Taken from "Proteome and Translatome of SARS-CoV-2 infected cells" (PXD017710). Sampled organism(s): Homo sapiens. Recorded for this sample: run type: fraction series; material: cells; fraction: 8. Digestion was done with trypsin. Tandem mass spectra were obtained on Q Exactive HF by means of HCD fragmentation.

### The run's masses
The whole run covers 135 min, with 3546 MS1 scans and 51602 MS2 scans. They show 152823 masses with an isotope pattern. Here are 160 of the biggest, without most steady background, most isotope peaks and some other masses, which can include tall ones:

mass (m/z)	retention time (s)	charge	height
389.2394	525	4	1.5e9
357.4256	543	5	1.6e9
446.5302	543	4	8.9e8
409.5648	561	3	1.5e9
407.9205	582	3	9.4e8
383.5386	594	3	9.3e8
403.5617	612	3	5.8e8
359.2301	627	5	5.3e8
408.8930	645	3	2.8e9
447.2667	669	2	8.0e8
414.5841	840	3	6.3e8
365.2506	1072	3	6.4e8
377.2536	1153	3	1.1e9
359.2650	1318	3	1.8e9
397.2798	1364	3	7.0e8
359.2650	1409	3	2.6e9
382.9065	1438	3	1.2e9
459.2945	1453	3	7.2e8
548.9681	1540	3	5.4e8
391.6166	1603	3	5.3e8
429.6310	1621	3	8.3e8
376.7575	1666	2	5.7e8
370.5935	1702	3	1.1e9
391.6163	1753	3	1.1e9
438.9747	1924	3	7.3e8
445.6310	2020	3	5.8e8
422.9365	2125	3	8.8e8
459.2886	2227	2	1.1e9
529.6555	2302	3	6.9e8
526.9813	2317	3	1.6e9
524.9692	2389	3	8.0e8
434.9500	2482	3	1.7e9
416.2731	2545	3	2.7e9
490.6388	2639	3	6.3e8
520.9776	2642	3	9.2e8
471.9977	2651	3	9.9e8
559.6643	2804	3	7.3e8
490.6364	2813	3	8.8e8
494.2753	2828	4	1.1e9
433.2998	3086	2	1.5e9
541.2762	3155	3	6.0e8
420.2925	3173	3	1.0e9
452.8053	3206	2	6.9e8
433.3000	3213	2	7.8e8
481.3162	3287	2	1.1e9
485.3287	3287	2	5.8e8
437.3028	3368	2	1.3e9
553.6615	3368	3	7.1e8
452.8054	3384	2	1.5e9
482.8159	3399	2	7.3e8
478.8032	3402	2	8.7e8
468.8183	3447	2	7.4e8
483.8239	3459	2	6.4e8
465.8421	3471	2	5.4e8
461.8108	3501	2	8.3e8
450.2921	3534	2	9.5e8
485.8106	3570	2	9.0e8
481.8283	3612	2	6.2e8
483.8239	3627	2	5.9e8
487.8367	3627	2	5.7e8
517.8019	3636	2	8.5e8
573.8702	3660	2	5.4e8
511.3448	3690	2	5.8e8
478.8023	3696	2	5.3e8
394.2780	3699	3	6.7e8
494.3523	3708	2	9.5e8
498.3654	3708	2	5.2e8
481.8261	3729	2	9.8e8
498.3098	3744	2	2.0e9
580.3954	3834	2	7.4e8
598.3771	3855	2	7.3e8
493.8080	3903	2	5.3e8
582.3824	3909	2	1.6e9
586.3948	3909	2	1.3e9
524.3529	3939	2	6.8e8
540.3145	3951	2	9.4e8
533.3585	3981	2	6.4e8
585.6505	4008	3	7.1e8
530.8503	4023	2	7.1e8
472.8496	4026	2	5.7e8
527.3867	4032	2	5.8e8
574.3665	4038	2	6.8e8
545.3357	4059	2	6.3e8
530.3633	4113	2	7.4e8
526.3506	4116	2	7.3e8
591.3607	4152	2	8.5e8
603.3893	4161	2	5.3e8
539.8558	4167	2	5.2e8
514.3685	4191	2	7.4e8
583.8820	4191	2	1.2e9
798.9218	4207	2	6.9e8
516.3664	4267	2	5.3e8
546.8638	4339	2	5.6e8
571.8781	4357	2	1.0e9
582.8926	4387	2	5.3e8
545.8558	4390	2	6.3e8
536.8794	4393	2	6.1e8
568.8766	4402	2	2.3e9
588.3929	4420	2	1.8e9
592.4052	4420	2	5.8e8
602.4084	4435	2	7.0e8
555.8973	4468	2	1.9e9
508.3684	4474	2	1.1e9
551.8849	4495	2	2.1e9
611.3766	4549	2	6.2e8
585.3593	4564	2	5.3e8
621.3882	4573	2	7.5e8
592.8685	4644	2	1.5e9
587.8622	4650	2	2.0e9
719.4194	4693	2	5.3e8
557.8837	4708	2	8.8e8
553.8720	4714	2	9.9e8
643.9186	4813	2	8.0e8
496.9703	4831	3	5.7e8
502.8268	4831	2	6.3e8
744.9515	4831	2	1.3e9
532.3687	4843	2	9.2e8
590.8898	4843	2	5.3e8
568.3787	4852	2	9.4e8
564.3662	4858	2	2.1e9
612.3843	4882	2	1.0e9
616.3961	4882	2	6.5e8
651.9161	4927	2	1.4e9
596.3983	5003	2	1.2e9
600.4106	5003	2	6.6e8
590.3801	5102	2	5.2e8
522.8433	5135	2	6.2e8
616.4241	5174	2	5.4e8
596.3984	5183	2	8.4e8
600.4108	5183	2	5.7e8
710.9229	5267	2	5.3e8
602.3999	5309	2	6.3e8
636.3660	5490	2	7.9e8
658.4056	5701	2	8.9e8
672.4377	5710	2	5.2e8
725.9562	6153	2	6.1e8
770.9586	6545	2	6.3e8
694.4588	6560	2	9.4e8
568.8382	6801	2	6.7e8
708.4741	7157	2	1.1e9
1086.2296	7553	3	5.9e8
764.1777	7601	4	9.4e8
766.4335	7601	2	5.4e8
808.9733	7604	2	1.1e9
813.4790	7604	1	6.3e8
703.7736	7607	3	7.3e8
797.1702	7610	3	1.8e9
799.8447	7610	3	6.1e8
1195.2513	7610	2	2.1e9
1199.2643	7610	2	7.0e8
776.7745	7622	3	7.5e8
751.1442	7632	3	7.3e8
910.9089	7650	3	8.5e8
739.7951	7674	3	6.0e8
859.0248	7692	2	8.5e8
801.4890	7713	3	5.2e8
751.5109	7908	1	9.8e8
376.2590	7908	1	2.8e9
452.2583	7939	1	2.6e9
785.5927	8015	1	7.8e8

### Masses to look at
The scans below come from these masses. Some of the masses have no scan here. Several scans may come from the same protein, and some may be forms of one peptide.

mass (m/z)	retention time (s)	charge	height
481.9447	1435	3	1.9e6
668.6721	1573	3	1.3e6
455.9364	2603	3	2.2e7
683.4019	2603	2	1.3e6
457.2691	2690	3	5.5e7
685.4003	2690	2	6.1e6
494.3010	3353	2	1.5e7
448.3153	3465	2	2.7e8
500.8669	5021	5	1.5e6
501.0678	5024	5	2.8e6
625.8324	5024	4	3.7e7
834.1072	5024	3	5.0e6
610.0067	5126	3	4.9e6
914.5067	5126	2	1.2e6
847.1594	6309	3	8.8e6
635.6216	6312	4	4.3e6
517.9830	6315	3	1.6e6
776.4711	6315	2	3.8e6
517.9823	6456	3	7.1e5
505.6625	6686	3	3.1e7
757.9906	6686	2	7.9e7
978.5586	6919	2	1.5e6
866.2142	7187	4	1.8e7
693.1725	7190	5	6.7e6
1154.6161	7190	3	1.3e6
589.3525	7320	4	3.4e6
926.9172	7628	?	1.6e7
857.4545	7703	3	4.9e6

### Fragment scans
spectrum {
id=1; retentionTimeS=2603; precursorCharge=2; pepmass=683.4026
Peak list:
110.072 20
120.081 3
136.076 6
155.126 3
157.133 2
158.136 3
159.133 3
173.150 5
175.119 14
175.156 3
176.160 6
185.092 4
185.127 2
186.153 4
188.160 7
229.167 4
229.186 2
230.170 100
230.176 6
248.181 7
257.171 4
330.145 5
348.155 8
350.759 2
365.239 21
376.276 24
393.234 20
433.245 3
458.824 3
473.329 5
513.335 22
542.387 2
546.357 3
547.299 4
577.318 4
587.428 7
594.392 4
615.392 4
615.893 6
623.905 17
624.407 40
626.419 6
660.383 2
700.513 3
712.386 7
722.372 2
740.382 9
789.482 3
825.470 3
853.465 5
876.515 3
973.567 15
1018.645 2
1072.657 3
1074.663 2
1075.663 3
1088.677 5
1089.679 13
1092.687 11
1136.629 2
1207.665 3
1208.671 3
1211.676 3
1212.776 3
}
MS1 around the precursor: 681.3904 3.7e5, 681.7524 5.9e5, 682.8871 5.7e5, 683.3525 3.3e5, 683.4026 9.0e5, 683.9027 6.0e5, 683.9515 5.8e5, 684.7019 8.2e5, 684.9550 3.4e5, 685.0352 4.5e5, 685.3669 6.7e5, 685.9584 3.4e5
Plausible peptides: {"(+229.16)-YPSYIHK(+229.16)": 0.99}
Source protein: Serine hydrolase BPHL (BPHL, Q86WA6)
Assigned peaks:
mz,ion
110.072,imm(H)
136.076,imm(Y)
230.170,intact tag
330.145,PSY-18 internal
348.155,PSY internal
365.239,a(1)
376.276,y(1)
393.234,b(1)
513.335,y(2)
577.318,b(3)
626.419,y(3)
712.386,a(4)
722.372,b(4)-18
740.382,b(4)
789.482,y(4)
825.470,a(5)
853.465,b(5)
876.515,y(5)
973.567,y(6)

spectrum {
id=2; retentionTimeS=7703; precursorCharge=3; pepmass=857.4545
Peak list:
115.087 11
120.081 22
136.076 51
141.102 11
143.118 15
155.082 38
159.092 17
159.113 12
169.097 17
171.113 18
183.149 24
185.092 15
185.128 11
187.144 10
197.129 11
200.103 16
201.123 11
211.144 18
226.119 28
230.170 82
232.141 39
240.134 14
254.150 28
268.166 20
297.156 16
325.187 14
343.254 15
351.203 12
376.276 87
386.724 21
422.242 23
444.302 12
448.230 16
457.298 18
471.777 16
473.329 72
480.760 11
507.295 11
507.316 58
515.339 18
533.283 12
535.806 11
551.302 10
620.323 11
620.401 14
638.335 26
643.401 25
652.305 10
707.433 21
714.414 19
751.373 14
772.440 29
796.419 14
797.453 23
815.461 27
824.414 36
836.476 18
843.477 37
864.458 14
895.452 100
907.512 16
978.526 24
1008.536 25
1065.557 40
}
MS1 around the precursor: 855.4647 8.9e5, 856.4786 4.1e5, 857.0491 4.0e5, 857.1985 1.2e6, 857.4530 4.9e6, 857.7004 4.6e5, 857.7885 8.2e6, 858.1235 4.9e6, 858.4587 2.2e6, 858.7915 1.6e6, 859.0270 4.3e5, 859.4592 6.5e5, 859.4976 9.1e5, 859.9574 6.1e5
Plausible peptides: {"(+229.16)-LNWATYLASTENIIVASFDGR": 0.90}
Source protein: Dipeptidyl peptidase 4 (DPP4, P27487)
Assigned peaks:
mz,ion
120.081,imm(F)
136.076,imm(Y)
159.092,imm(W)
230.170,intact tag
232.141,y(2)
343.254,b(1)
457.298,b(2)
480.760,y(9)-17^2
652.305,y(6)
714.414,b(4)
751.373,y(7)
797.453,b(5)-18
815.461,b(5)
864.458,y(8)
978.526,b(6)
Probably mixed in: (+229.16)-GYTSWAIGLSVADLAESIMK(+229.16) (3+, m/z 857.47): y(1) 376.276, y(2) 507.316, b(3) 551.302, y(3) 620.401, b(4) 638.335, y(4) 707.433, b(5) 824.414, y(5) 836.476, b(6) 895.452, y(6) 907.512, b(7) 1008.536, b(8) 1065.557

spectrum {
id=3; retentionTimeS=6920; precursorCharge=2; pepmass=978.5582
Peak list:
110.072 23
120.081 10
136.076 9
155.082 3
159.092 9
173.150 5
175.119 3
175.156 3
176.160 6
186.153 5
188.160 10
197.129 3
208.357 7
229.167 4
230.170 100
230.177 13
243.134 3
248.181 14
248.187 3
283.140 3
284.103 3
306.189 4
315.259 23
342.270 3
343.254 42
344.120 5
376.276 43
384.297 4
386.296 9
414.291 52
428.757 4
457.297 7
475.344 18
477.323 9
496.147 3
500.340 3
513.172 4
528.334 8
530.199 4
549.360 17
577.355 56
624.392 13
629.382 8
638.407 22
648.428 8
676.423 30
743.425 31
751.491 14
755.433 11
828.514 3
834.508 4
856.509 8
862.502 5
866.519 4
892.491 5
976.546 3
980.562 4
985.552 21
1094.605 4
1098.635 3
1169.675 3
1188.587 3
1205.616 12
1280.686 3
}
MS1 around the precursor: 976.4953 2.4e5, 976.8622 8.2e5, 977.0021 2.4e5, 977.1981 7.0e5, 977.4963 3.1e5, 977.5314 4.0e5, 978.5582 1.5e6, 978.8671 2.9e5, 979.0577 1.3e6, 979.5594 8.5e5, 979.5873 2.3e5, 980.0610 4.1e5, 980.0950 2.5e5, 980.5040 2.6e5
Plausible peptides: {"(+229.16)-LAYVWNNDIYVK(+229.16)": 0.99}
Source protein: Dipeptidyl peptidase 4 (DPP4, P27487)
Assigned peaks:
mz,ion
136.076,imm(Y)
159.092,imm(W)
230.170,intact tag
315.259,a(1)
343.254,b(1)
344.120,NND internal
376.276,y(1)
386.296,a(2)
414.291,b(2)
475.344,y(2)
530.199,WNND internal
549.360,a(3)
577.355,b(3)
638.407,y(3)
648.428,a(4)
676.423,b(4)
751.491,y(4)
834.508,a(5)
862.502,b(5)
866.519,y(5)
976.546,b(6)
980.562,y(6)
1094.605,y(7)
1188.587,b(8)-17
1205.616,b(8)
1280.686,y(8)
Probably mixed in: (+229.16)-LNATNIELATVQPGQNFHMFTK(+229.16) (3+, m/z 978.20): b(2) 457.297, y(2) 477.323, b(3) 528.334, y(3) 624.392, b(4) 629.382, b(5) 743.425, y(4) 755.433, b(6) 856.509, y(5) 892.491, b(7) 985.552, b(8) 1098.635, b(9) 1169.675

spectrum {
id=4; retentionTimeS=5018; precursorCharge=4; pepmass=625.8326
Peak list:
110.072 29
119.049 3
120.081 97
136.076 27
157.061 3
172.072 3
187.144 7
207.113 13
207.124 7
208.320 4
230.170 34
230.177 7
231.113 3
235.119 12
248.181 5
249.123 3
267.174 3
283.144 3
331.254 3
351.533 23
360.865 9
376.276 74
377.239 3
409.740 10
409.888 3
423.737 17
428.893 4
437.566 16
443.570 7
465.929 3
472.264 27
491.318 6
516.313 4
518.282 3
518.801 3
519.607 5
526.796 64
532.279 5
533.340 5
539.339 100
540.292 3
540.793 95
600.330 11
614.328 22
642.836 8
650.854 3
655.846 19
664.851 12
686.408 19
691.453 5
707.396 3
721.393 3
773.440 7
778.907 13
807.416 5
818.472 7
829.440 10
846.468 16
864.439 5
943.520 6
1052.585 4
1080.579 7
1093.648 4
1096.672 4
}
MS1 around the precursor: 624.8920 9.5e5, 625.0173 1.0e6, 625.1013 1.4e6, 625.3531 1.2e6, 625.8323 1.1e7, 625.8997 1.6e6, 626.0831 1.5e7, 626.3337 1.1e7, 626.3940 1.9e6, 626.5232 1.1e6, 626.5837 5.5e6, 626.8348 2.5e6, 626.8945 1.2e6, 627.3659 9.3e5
Plausible peptides: {"(+229.16)-FRPSEPHFTLDGNSFYK(+229.16)": 0.99}
Source protein: Dipeptidyl peptidase 4 (DPP4, P27487)
Assigned peaks:
mz,ion
110.072,imm(H)
120.081,imm(F)
136.076,imm(Y)
172.072,GN internal
207.124,PH-28 internal
230.170,intact tag
231.113,FT-18 internal
235.119,PH internal
249.123,FT internal
267.174,b(2)^2
360.865,b(7)^3
376.276,y(1)
377.239,b(1)
409.888,b(8)^3
423.737,b(5)^2
443.570,b(9)^3
472.264,b(6)^2
516.313,b(2)-17
519.607,b(11)^3
532.279,b(7)-17^2
533.340,b(2)
539.339,y(2)
540.793,b(7)^2
614.328,b(8)^2
655.846,b(9)-18^2
664.851,b(9)^2
686.408,y(3)
721.393,b(10)^2
773.440,y(4)
778.907,b(11)^2
807.416,b(12)^2
818.472,a(5)
829.440,b(5)-17
846.468,b(5)
864.439,b(13)^2
943.520,b(6)
1052.585,a(7)
1080.579,b(7)

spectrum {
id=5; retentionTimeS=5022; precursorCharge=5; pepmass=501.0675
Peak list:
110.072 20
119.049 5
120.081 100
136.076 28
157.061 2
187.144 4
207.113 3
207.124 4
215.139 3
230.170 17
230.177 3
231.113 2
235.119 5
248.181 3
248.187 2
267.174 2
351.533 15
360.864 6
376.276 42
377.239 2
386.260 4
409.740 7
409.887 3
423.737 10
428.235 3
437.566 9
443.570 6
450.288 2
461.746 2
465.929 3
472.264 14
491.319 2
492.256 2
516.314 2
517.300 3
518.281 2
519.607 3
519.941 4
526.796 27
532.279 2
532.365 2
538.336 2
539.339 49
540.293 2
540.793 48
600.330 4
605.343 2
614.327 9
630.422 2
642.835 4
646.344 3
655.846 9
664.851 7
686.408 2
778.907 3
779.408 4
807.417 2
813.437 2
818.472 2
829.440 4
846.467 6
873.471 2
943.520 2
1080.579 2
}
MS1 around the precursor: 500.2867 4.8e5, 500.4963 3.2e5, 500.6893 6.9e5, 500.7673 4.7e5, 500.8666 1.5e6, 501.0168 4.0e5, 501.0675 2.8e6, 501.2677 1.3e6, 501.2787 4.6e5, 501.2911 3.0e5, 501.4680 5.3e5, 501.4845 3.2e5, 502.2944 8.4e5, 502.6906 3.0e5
Plausible peptides: {"(+229.16)-FRPSEPHFTLDGNSFYK(+229.16) as its M+1 isotope": 0.99}
Source protein: Dipeptidyl peptidase 4 (DPP4, P27487)
Assigned peaks:
mz,ion
110.072,imm(H)
120.081,imm(F)
136.076,imm(Y)
187.144,TL-28 internal
207.124,PH-28 internal
215.139,TL internal
230.170,intact tag
235.119,PH internal
267.174,b(2)^2
360.864,b(7)^3
376.276,y(1)
377.239,b(1)
409.887,b(8)^3
423.737,b(5)^2
443.570,b(9)^3
472.264,b(6)^2
516.314,b(2)-17
519.607,b(11)^3
519.941,b(11)^3 13C
532.279,b(7)-17^2
539.339,y(2)
540.793,b(7)^2
614.327,b(8)^2
655.846,b(9)-18^2
664.851,b(9)^2
686.408,y(3)
778.907,b(11)^2
779.408,b(11)^2 13C
807.417,b(12)^2
818.472,a(5)
829.440,b(5)-17
846.467,b(5)
943.520,b(6)
1080.579,b(7)

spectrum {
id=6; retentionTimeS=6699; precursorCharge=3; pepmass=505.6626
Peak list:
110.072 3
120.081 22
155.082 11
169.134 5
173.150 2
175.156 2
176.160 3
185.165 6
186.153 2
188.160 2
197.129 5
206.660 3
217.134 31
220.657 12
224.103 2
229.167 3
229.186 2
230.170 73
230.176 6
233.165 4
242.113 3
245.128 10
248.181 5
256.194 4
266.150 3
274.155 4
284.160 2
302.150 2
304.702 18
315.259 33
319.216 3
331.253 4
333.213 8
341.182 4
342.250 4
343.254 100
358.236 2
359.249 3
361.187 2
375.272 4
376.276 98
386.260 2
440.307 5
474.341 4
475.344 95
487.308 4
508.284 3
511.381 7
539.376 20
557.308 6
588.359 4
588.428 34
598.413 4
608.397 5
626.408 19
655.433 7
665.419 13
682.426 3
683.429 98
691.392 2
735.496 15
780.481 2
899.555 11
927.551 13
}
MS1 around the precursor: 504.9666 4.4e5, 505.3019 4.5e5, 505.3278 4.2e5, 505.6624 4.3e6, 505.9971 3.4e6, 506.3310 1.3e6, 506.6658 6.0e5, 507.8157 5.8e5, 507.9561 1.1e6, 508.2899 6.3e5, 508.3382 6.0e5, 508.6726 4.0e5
Plausible peptides: {"(+229.16)-IPVSGPFLVK(+229.16)": 0.99}
Source protein: Insulin-like growth factor 2 mRNA-binding protein 3 (IGF2BP3, O00425)
Assigned peaks:
mz,ion
120.081,imm(F)
155.082,GP internal
169.134,PV-28 internal
197.129,PV internal
217.134,PF-28 internal
224.103,SGP-18 internal
230.170,intact tag
242.113,SGP internal
245.128,PF internal
266.150,PVS-18 internal
284.160,PVS internal
302.150,GPF internal
315.259,a(1)
341.182,PVSG internal
343.254,b(1)
359.249,y(1)-17
376.276,y(1)
440.307,b(2)
475.344,y(2)
511.381,a(3)
539.376,b(3)
588.428,y(3)
598.413,a(4)
608.397,b(4)-18
626.408,b(4)
655.433,a(5)
665.419,b(5)-18
683.429,b(5)
735.496,y(4)
780.481,b(6)
899.555,a(7)
927.551,b(7)

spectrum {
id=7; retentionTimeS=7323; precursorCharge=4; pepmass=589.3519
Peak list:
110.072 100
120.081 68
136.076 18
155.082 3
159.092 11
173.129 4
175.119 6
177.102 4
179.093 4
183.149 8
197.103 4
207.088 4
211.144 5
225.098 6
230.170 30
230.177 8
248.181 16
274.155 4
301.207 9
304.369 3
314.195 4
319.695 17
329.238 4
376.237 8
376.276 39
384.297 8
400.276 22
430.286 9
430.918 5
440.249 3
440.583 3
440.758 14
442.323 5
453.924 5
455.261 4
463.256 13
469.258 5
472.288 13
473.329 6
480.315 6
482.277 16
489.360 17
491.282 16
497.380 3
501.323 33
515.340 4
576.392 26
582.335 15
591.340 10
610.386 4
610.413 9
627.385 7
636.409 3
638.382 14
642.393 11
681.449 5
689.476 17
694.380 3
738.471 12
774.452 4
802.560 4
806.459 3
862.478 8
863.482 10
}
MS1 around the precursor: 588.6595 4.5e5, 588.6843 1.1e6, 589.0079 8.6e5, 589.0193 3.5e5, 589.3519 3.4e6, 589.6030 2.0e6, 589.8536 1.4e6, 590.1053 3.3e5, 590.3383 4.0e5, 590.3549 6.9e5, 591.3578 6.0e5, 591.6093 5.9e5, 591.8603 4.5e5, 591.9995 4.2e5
Plausible peptides: {"(+229.16)-SLAHLETLSHSFILSLK(+229.16)": 0.99}
Source protein: NBAS subunit of NRZ tethering complex (NBAS, A2RRP1)
Assigned peaks:
mz,ion
110.072,imm(H)
120.081,imm(F)
197.103,SH-28 internal
207.088,SH-18 internal
225.098,SH internal
230.170,intact tag
319.695,b(4)^2
376.237,b(5)^2
376.276,y(1)
430.286,b(2)
440.249,b(10)^3
440.583,b(10)^3 13C
440.758,b(6)^2
469.258,b(11)^3
473.329,a(3)
482.277,b(7)-18^2
489.360,y(2)
491.282,b(7)^2
501.323,b(3)
576.392,y(3)
582.335,b(9)-18^2
591.340,b(9)^2
610.386,a(4)
638.382,b(4)
689.476,y(4)
694.380,b(11)-18^2
802.560,y(5)

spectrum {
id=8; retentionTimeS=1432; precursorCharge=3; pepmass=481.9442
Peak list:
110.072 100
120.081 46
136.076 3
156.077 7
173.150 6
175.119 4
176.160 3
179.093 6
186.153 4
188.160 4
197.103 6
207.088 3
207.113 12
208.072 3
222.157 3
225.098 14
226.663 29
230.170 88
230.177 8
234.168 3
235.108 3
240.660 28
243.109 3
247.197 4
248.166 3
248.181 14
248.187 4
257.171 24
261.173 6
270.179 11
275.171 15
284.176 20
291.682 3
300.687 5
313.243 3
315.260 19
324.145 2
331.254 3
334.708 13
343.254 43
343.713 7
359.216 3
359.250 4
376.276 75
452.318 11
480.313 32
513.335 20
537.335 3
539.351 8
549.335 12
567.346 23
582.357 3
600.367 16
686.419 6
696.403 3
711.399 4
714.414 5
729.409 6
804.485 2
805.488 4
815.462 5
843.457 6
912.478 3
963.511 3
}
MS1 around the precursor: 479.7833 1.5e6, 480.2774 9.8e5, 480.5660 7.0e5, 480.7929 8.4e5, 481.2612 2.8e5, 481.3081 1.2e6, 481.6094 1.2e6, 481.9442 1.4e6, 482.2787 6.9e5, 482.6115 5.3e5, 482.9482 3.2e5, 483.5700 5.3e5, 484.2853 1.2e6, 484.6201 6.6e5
Plausible peptides: {"(+229.16)-LHSFESHK(+229.16) as its M+1 isotope": 0.99}
Source protein: Histone-binding protein RBBP4 (RBBP4, Q09028)
Assigned peaks:
mz,ion
110.072,imm(H)
120.081,imm(F)
197.103,HS-28 internal
207.088,HS-18 internal
207.113,SF-28 internal
225.098,HS internal
230.170,intact tag
235.108,SF internal
240.660,b(2)^2
257.171,y(2)^2
275.171,b(3)-18^2
284.176,b(3)^2
291.682,y(3)-18^2
300.687,y(3)^2
315.260,a(1)
343.254,b(1)
359.250,y(1)-17
376.276,y(1)
452.318,a(2)
480.313,b(2)
513.335,y(2)
539.351,a(3)
549.335,b(3)-18
567.346,b(3)
582.357,y(3)-18
600.367,y(3)
686.419,a(4)
696.403,b(4)-18
711.399,y(4)-18
714.414,b(4)
729.409,y(4)
815.462,a(5)
843.457,b(5)
912.478,b(6)-18
963.511,y(6)

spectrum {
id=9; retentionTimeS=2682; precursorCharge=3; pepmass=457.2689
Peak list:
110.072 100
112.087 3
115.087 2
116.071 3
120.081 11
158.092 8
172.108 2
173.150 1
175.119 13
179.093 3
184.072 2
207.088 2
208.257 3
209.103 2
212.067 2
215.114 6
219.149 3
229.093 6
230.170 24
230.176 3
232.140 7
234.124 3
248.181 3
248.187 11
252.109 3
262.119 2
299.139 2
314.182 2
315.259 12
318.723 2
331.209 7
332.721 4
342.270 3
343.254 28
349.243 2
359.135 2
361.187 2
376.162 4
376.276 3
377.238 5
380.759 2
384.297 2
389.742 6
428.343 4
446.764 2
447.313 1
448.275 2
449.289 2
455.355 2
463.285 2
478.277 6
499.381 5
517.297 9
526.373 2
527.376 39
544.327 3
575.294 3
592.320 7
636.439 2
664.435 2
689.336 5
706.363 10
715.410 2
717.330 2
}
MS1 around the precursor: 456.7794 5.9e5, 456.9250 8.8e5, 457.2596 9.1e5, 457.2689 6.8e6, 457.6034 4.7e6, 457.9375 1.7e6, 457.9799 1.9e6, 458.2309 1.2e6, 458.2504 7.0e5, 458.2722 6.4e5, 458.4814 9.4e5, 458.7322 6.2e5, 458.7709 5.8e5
Plausible peptides: {"(+229.16)-ILAHNNFVGR": 0.99}
Source protein: Insulin-like growth factor 2 mRNA-binding protein 3 (IGF2BP3, O00425) (or a close relative)
Assigned peaks:
mz,ion
110.072,imm(H)
112.087,imm(R-17)
120.081,imm(F)
158.092,y(1)-17
175.119,y(1)
209.103,AH internal
215.114,y(2)-17
229.093,NN internal
230.170,intact tag
232.140,y(2)
234.124,NF-28 internal
252.109,HN internal
262.119,NF internal
314.182,y(3)-17
315.259,a(1)
331.209,y(3)
332.721,b(4)^2
343.254,b(1)
361.187,NFV internal
376.162,NNF internal
389.742,b(5)^2
428.343,a(2)
446.764,b(6)^2
478.277,y(4)
499.381,a(3)
527.376,b(3)
575.294,y(5)-17
592.320,y(5)
636.439,a(4)
664.435,b(4)
689.336,y(6)-17
706.363,y(6)

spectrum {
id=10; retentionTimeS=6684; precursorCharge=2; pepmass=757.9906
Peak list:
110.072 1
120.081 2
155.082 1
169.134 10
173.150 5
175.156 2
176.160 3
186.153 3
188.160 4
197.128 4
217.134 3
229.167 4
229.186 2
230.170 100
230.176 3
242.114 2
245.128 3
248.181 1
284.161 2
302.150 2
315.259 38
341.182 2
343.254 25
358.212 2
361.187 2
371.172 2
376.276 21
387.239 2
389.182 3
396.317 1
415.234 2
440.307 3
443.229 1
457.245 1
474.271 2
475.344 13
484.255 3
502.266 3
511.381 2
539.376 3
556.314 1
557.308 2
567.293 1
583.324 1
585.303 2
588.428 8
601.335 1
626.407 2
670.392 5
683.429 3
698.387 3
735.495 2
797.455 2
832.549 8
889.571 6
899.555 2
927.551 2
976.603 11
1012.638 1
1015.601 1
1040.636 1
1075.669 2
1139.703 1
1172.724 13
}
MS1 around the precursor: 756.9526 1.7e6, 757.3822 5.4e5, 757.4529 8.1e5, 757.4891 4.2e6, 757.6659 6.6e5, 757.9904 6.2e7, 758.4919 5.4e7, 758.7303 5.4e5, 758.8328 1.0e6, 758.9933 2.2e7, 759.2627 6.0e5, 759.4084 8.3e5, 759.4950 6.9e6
The same neutral mass as scan 6, at another charge and at about the same time. Shared peaks include that scan's b(3), b(4), b(5), b(7), y(1), y(2), y(3) and y(4).
Plausible peptides: {"(+229.16)-IPVSGPFLVK(+229.16)": 0.99}
Source protein: Insulin-like growth factor 2 mRNA-binding protein 3 (IGF2BP3, O00425)
Assigned peaks:
mz,ion
120.081,imm(F)
155.082,GP internal
169.134,PV-28 internal
197.128,PV internal
217.134,PF-28 internal
230.170,intact tag
242.114,SGP internal
245.128,PF internal
284.161,PVS internal
302.150,GPF internal
315.259,a(1)
341.182,PVSG internal
343.254,b(1)
358.212,PFL internal
376.276,y(1)
389.182,SGPF internal
415.234,GPFL internal
440.307,b(2)
475.344,y(2)
511.381,a(3)
539.376,b(3)
585.303,PVSGPF internal
588.428,y(3)
626.407,b(4)
683.429,b(5)
735.495,y(4)
832.549,y(5)
889.571,y(6)
899.555,a(7)
927.551,b(7)
976.603,y(7)
1012.638,a(8)
1040.636,b(8)
1075.669,y(8)
1139.703,b(9)
1172.724,y(9)

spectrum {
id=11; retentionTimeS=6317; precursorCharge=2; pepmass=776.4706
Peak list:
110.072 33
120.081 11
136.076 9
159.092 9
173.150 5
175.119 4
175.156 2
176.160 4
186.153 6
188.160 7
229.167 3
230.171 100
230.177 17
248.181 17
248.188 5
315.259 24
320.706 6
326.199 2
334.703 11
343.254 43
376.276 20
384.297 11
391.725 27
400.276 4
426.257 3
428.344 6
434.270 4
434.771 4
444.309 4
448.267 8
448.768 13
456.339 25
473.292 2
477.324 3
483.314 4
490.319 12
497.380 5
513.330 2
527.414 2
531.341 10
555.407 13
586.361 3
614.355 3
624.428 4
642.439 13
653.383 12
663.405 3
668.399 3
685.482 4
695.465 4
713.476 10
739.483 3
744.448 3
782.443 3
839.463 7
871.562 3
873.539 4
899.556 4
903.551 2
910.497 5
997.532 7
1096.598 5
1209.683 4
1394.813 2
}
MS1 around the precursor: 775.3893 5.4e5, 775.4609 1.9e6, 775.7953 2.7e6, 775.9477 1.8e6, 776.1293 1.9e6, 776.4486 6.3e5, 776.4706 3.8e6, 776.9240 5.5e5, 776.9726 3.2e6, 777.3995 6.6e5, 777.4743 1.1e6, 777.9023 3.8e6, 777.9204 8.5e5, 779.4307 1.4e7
Plausible peptides: {"(+229.16)-LIVSAWYNK(+229.16)": 0.99}
Source protein: Protein Hook homolog 1 (HOOK1, Q9UJC3)
Assigned peaks:
mz,ion
136.076,imm(Y)
159.092,imm(W)
230.171,intact tag
315.259,a(1)
343.254,b(1)
376.276,y(1)
428.344,a(2)
456.339,b(2)
473.292,y(2)-17
490.319,y(2)
527.414,a(3)
555.407,b(3)
624.428,b(4)-18
642.439,b(4)
653.383,y(3)
685.482,a(5)
695.465,b(5)-18
713.476,b(5)
839.463,y(4)
871.562,a(6)
899.556,b(6)
910.497,y(5)
997.532,y(6)
1096.598,y(7)
1209.683,y(8)

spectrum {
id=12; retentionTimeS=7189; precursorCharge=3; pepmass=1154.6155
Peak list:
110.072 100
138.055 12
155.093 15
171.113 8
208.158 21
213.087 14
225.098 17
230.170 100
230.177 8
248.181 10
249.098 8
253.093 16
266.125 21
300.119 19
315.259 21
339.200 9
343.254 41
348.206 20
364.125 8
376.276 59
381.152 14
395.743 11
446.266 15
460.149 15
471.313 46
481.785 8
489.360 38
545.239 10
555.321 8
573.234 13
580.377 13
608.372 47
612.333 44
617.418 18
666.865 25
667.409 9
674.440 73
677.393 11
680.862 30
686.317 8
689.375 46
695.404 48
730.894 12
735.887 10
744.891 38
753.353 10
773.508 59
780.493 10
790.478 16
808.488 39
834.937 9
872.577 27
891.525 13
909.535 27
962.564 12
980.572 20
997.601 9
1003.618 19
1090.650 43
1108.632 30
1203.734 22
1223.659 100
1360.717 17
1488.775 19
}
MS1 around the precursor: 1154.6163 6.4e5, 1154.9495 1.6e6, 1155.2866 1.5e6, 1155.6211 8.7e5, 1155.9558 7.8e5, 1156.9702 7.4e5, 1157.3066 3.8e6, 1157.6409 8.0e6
Plausible peptides: {"(+229.16)-IQHSITAQDHQPTPDSC(+57.02)IISMVVGQLK(+229.16)": 0.99}
Source protein: Nuclear transport factor 2 (NUTF2, P61970)
Assigned peaks:
mz,ion
110.072,imm(H)
213.087,PD internal
225.098,HS internal
230.170,intact tag
253.093,DH internal
266.125,QH internal
300.119,PDS internal
315.259,a(1)
339.200,b(4)-18^2
343.254,b(1)
348.206,b(4)^2
376.276,y(1)
381.152,QDH internal
395.743,b(5)-18^2
446.266,b(6)-18^2
460.149,PDSC(+57.02) internal
471.313,b(2)
481.785,b(7)-18^2
489.360,y(2)
573.234,PDSC(+57.02)I internal
580.377,a(3)
608.372,b(3)
612.333,b(9)^2
617.418,y(3)
667.409,a(4)
674.440,y(4)
677.393,b(4)-18
680.862,b(10)^2
686.317,PDSC(+57.02)II internal
695.404,b(4)
735.887,b(11)-18^2
744.891,b(11)^2
773.508,y(5)
780.493,a(5)
790.478,b(5)-18
808.488,b(5)
834.937,b(13)-18^2
872.577,y(6)
891.525,b(6)-18
909.535,b(6)
962.564,b(7)-18
980.572,b(7)
1003.618,y(7)
1090.650,y(8)
1108.632,b(8)
1203.734,y(9)
1223.659,b(9)
1360.717,b(10)
1488.775,b(11)

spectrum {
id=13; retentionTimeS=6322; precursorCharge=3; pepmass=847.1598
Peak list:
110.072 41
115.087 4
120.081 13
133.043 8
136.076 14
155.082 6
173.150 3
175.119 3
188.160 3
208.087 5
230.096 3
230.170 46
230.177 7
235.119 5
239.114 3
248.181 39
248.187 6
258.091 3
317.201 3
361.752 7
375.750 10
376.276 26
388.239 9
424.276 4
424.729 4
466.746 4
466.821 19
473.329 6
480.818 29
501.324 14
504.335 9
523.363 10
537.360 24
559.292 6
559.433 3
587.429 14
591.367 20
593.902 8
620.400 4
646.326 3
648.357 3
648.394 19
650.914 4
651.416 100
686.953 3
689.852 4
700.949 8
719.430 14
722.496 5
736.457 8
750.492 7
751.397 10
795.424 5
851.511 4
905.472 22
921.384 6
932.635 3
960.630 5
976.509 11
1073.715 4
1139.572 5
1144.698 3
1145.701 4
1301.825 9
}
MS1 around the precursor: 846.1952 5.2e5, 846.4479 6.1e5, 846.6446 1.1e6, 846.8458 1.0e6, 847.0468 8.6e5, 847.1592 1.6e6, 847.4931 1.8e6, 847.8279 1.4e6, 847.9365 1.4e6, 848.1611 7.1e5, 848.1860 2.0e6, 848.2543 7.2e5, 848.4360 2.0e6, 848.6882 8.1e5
Plausible peptides: {"(+229.16)-K(+229.16)YPLLLDVYAGPC(+57.02)SQK(+229.16)": 0.99}
Source protein: Dipeptidyl peptidase 4 (DPP4, P27487)
Assigned peaks:
mz,ion
133.043,imm(C(cam))
136.076,imm(Y)
155.082,GP internal
230.096,PC(+57.02)-28 internal
230.170,intact tag
258.091,PC(+57.02) internal
375.750,b(2)^2
376.276,y(1)
424.276,b(3)^2
424.729,y(5)^2
480.818,b(4)^2
504.335,y(2)
537.360,b(5)^2
559.433,a(1)
587.429,b(1)
591.367,y(3)
593.902,b(6)^2
651.416,b(7)^2
700.949,b(8)^2
722.496,a(2)
750.492,b(2)
751.397,y(4)
905.472,y(6)
932.635,a(4)
960.630,b(4)
976.509,y(7)
1073.715,b(5)
1139.572,y(8)
1301.825,b(7)

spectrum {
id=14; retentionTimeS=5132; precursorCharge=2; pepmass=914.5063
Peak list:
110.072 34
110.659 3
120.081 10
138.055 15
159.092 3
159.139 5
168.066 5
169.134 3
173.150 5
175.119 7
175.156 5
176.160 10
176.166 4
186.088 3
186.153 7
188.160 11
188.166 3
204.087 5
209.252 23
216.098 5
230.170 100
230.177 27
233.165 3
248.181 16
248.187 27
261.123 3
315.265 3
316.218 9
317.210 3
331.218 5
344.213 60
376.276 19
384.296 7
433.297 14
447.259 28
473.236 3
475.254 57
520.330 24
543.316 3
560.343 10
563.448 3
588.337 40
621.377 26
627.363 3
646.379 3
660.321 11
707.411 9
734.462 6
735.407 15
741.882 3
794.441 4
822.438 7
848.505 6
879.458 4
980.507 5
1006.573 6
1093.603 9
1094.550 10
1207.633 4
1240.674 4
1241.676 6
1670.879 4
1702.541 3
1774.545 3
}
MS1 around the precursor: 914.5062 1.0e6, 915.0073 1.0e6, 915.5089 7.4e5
Plausible peptides: {"(+229.16)-NMLFSGTNITSGK(+229.16)": 0.99}
Source protein: Sarcoplasmic/endoplasmic reticulum calcium ATPase 3 (ATP2A3, Q93084)
Assigned peaks:
mz,ion
120.081,imm(F)
216.098,TN internal
230.170,intact tag
316.218,a(1)
344.213,b(1)
376.276,y(1)
433.297,y(2)
447.259,a(2)
475.254,b(2)
520.330,y(3)
560.343,a(3)
588.337,b(3)
621.377,y(4)
707.411,a(4)
734.462,y(5)
735.407,b(4)
794.441,a(5)
822.438,b(5)
848.505,y(6)
879.458,b(6)
980.507,b(7)
1006.573,y(8)
1093.603,y(9)
1094.550,b(8)
1207.633,b(9)
1240.674,y(10)
1241.676,y(10) 13C

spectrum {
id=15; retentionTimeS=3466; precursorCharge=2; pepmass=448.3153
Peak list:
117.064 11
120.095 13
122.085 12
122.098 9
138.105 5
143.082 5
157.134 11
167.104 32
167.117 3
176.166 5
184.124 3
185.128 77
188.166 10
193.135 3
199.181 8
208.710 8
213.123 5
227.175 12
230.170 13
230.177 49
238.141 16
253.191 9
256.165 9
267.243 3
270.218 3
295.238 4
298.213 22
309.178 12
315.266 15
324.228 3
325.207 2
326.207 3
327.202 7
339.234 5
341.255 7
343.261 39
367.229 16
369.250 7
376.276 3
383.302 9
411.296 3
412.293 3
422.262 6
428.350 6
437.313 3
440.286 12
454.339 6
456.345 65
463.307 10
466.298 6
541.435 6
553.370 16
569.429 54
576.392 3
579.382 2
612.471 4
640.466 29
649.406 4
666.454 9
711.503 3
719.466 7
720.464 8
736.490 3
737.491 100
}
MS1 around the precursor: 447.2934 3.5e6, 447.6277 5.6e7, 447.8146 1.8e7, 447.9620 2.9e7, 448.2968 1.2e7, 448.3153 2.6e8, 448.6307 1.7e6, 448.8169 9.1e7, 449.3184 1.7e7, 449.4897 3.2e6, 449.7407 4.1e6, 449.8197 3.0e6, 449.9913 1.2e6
Plausible peptides: no confident match

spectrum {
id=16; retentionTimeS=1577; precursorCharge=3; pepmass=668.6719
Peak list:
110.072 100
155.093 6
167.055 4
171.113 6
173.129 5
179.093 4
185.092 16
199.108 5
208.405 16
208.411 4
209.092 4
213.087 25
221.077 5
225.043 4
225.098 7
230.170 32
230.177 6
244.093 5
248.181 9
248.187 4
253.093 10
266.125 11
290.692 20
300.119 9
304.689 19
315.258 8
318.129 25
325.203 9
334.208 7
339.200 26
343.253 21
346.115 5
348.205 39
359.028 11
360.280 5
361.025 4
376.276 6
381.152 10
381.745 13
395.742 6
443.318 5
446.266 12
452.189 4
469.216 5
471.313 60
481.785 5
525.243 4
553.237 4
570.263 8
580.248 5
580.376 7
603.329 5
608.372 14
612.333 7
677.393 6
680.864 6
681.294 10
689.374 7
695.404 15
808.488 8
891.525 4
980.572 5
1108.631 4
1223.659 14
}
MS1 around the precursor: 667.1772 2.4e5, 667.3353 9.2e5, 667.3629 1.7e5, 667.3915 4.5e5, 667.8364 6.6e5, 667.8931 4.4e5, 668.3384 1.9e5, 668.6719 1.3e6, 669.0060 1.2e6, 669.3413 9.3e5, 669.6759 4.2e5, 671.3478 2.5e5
Compared with scan 12, this peptide measures about 1457.83 Da lighter. Recurring here: that scan's b(4), b(4)^2, b(5), b(7), b(8), b(9), b(9)^2 and b(10)^2.
Plausible peptides: {"(+229.16)-IQHSITAQDHQPTPDS": 0.99}
Source protein: Nuclear transport factor 2 (NUTF2, P61970)
Assigned peaks:
mz,ion
110.072,imm(H)
171.113,PT-28 internal
185.092,PD-28 internal
199.108,PT internal
213.087,PD internal
221.077,y(2)
225.098,HS internal
230.170,intact tag
244.093,QD internal
253.093,DH internal
266.125,QH internal
300.119,y(3)-18
304.689,b(3)^2
315.258,a(1)
318.129,y(3)
339.200,b(4)-18^2
343.253,b(1)
348.205,b(4)^2
381.152,QDH internal
395.742,b(5)-18^2
443.318,a(2)
446.266,b(6)-18^2
452.189,AQDH internal
471.313,b(2)
481.785,b(7)-18^2
580.376,a(3)
603.329,b(9)-18^2
608.372,b(3)
612.333,b(9)^2
677.393,b(4)-18
680.864,b(10)^2
695.404,b(4)
808.488,b(5)
891.525,b(6)-18
980.572,b(7)
1108.631,b(8)
1223.659,b(9)

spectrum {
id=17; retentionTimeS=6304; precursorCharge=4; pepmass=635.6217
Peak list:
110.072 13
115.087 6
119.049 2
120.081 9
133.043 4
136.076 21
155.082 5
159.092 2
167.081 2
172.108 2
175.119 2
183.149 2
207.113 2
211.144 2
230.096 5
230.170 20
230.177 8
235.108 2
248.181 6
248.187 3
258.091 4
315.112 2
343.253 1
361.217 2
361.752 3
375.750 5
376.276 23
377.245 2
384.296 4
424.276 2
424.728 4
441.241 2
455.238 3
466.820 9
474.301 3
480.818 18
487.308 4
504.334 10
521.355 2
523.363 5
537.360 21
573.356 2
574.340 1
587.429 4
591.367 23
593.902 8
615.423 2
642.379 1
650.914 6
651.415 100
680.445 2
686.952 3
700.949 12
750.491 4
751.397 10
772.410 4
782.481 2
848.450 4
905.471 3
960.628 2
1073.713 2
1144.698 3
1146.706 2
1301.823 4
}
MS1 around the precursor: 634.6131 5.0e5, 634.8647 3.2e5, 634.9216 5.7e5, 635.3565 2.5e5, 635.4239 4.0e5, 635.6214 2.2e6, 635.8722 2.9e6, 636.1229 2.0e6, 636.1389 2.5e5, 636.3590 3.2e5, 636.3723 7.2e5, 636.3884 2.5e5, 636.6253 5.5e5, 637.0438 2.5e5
The same neutral mass as scan 13, in a different charge state and at about the same time. Shared peaks include scan 13's b(7)^2, b(8)^2, y(1), y(2), y(3), y(4), y(5)^2 and y(6).
Plausible peptides: {"(+229.16)-K(+229.16)YPLLLDVYAGPC(+57.02)SQK(+229.16)": 0.99}
Source protein: Dipeptidyl peptidase 4 (DPP4, P27487)
Assigned peaks:
mz,ion
133.043,imm(C(cam))
136.076,imm(Y)
155.082,GP internal
183.149,PL-28 internal
207.113,YA-28 internal
211.144,PL internal
230.096,PC(+57.02)-28 internal
230.170,intact tag
235.108,YA internal
258.091,PC(+57.02) internal
315.112,GPC(+57.02) internal
375.750,b(2)^2
376.276,y(1)
424.276,b(3)^2
424.728,y(5)^2
480.818,b(4)^2
487.308,y(2)-17
504.334,y(2)
537.360,b(5)^2
573.356,y(3)-18
574.340,y(3)-17
587.429,b(1)
591.367,y(3)
593.902,b(6)^2
651.415,b(7)^2
700.949,b(8)^2
750.491,b(2)
751.397,y(4)
782.481,b(9)^2
848.450,y(5)
905.471,y(6)
960.628,b(4)
1073.713,b(5)
1301.823,b(7)

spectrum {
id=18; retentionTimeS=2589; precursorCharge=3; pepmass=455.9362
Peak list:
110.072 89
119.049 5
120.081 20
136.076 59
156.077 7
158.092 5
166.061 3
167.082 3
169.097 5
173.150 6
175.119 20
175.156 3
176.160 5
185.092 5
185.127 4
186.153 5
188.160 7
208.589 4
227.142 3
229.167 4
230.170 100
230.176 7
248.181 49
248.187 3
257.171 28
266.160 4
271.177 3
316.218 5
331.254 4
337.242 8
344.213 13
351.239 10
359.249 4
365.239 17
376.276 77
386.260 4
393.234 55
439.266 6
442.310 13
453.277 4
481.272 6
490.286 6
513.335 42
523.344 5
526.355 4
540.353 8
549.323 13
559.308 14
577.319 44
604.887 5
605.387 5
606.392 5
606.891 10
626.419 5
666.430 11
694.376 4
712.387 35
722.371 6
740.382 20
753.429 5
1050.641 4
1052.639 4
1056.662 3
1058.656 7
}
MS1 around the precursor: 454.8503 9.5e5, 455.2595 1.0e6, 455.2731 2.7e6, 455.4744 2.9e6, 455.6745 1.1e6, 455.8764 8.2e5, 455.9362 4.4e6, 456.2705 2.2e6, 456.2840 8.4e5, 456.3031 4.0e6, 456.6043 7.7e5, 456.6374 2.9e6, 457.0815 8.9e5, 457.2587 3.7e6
The same neutral mass as scan 1, in a different charge state and at about the same time. Shared peaks include that scan's b(1), b(3), b(4), y(1), y(2) and y(3).
Plausible peptides: {"(+229.16)-YPSYIHK(+229.16)": 0.99}
Source protein: Serine hydrolase BPHL (BPHL, Q86WA6)
Assigned peaks:
mz,ion
110.072,imm(H)
136.076,imm(Y)
167.082,PS-18 internal
185.092,PS internal
230.170,intact tag
257.171,y(2)^2
359.249,y(1)-17
365.239,a(1)
376.276,y(1)
393.234,b(1)
490.286,b(2)
513.335,y(2)
549.323,a(3)
559.308,b(3)-18
577.319,b(3)
626.419,y(3)
712.387,a(4)
722.371,b(4)-18
740.382,b(4)

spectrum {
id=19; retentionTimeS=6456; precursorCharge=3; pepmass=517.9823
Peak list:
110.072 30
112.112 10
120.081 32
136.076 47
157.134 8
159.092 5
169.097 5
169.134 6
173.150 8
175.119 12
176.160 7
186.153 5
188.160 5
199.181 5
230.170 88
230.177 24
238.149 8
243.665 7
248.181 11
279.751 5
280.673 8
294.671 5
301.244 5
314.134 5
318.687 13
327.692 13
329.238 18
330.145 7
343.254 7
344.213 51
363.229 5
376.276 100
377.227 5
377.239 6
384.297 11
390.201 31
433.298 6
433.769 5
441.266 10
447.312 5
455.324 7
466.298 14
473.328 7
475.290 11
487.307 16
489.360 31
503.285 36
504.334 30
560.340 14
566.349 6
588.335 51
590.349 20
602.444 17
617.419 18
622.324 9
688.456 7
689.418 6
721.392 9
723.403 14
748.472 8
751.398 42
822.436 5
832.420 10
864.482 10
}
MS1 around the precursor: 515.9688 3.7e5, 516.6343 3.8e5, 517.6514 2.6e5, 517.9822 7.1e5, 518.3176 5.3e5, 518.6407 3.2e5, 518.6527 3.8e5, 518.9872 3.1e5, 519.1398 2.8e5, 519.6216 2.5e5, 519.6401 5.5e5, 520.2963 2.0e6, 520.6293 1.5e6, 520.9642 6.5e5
Plausible peptides: {"(+229.16)-NPFYLALQK(+229.16)": 0.99}
Source protein: Ankyrin repeat domain-containing protein 27 (ANKRD27, Q96NW4)
Assigned peaks:
mz,ion
120.081,imm(F)
136.076,imm(Y)
230.170,intact tag
344.213,b(1)
376.276,y(1)
441.266,b(2)
487.307,y(2)-17
504.334,y(2)
560.340,a(3)
588.335,b(3)
617.419,y(3)
688.456,y(4)
723.403,a(4)
751.398,b(4)
864.482,b(5)

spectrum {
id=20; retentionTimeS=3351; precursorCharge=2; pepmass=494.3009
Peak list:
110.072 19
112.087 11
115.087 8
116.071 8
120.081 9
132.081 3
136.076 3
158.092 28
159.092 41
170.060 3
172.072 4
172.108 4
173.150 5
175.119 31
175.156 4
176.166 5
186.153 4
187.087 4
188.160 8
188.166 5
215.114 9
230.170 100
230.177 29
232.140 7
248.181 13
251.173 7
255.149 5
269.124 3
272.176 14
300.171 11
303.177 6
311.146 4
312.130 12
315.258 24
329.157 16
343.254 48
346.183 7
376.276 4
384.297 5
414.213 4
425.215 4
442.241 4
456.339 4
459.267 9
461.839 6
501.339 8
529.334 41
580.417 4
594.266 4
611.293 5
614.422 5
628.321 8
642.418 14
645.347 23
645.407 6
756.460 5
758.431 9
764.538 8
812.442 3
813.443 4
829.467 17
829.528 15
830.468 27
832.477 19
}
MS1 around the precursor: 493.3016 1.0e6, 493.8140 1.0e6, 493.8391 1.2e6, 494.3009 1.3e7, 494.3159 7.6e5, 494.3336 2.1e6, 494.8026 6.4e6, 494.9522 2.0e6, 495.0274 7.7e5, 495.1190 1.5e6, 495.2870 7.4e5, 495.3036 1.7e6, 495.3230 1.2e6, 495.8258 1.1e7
Plausible peptides: no peptide assigned

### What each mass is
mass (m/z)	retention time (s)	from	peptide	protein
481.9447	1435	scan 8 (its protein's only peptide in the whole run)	(+229.16)-LHSFESHK(+229.16) as its M+1 isotope	RBBP4 (rests on one peptide)
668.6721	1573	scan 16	(+229.16)-IQHSITAQDHQPTPDS	NUTF2
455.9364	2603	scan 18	(+229.16)-YPSYIHK(+229.16)	BPHL
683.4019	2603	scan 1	(+229.16)-YPSYIHK(+229.16)	BPHL
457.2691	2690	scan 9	(+229.16)-ILAHNNFVGR	IGF2BP3 (or a close relative)
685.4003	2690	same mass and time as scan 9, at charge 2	(+229.16)-ILAHNNFVGR	IGF2BP3 (or a close relative)
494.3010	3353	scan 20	not assigned	-
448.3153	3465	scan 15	not assigned	-
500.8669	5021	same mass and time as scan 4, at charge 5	(+229.16)-FRPSEPHFTLDGNSFYK(+229.16)	DPP4
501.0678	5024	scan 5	(+229.16)-FRPSEPHFTLDGNSFYK(+229.16) as its M+1 isotope	DPP4
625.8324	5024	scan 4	(+229.16)-FRPSEPHFTLDGNSFYK(+229.16)	DPP4
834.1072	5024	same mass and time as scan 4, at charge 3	(+229.16)-FRPSEPHFTLDGNSFYK(+229.16)	DPP4
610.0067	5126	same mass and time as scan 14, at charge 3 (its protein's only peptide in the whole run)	(+229.16)-NMLFSGTNITSGK(+229.16)	ATP2A3 (rests on one peptide)
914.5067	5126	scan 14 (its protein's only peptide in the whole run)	(+229.16)-NMLFSGTNITSGK(+229.16)	ATP2A3 (rests on one peptide)
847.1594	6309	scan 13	(+229.16)-K(+229.16)YPLLLDVYAGPC(+57.02)SQK(+229.16)	DPP4
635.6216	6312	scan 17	(+229.16)-K(+229.16)YPLLLDVYAGPC(+57.02)SQK(+229.16)	DPP4
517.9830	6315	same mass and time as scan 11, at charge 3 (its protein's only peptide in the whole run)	(+229.16)-LIVSAWYNK(+229.16)	HOOK1 (rests on one peptide)
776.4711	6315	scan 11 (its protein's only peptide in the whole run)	(+229.16)-LIVSAWYNK(+229.16)	HOOK1 (rests on one peptide)
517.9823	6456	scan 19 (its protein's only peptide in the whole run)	(+229.16)-NPFYLALQK(+229.16)	ANKRD27 (rests on one peptide)
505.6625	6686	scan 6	(+229.16)-IPVSGPFLVK(+229.16)	IGF2BP3
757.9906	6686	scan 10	(+229.16)-IPVSGPFLVK(+229.16)	IGF2BP3
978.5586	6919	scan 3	(+229.16)-LAYVWNNDIYVK(+229.16)	DPP4
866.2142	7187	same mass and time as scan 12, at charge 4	(+229.16)-IQHSITAQDHQPTPDSC(+57.02)IISMVVGQLK(+229.16)	NUTF2
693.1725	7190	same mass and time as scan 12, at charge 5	(+229.16)-IQHSITAQDHQPTPDSC(+57.02)IISMVVGQLK(+229.16)	NUTF2
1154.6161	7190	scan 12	(+229.16)-IQHSITAQDHQPTPDSC(+57.02)IISMVVGQLK(+229.16)	NUTF2
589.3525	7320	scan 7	(+229.16)-SLAHLETLSHSFILSLK(+229.16)	NBAS
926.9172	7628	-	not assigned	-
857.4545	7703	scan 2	(+229.16)-LNWATYLASTENIIVASFDGR	DPP4

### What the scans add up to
- Scans 2, 3, 4, 5, 13 and 17: 4 peptides of Dipeptidyl peptidase 4 (DPP4, P27487). These scans cover residues 164-175, 357-373, 539-554 and 561-581 of its 766 residues.
- Scans 6, 9 and 10: 2 peptides of Insulin-like growth factor 2 mRNA-binding protein 3 (IGF2BP3, O00425). These scans cover residues 27-36 and 281-290 of its 579 residues. 1 of the peptides could also come from a close relative.
- Scans 12 and 16: 2 peptides of Nuclear transport factor 2 (NUTF2, P61970). These scans cover residues 64-90 of its 127 residues.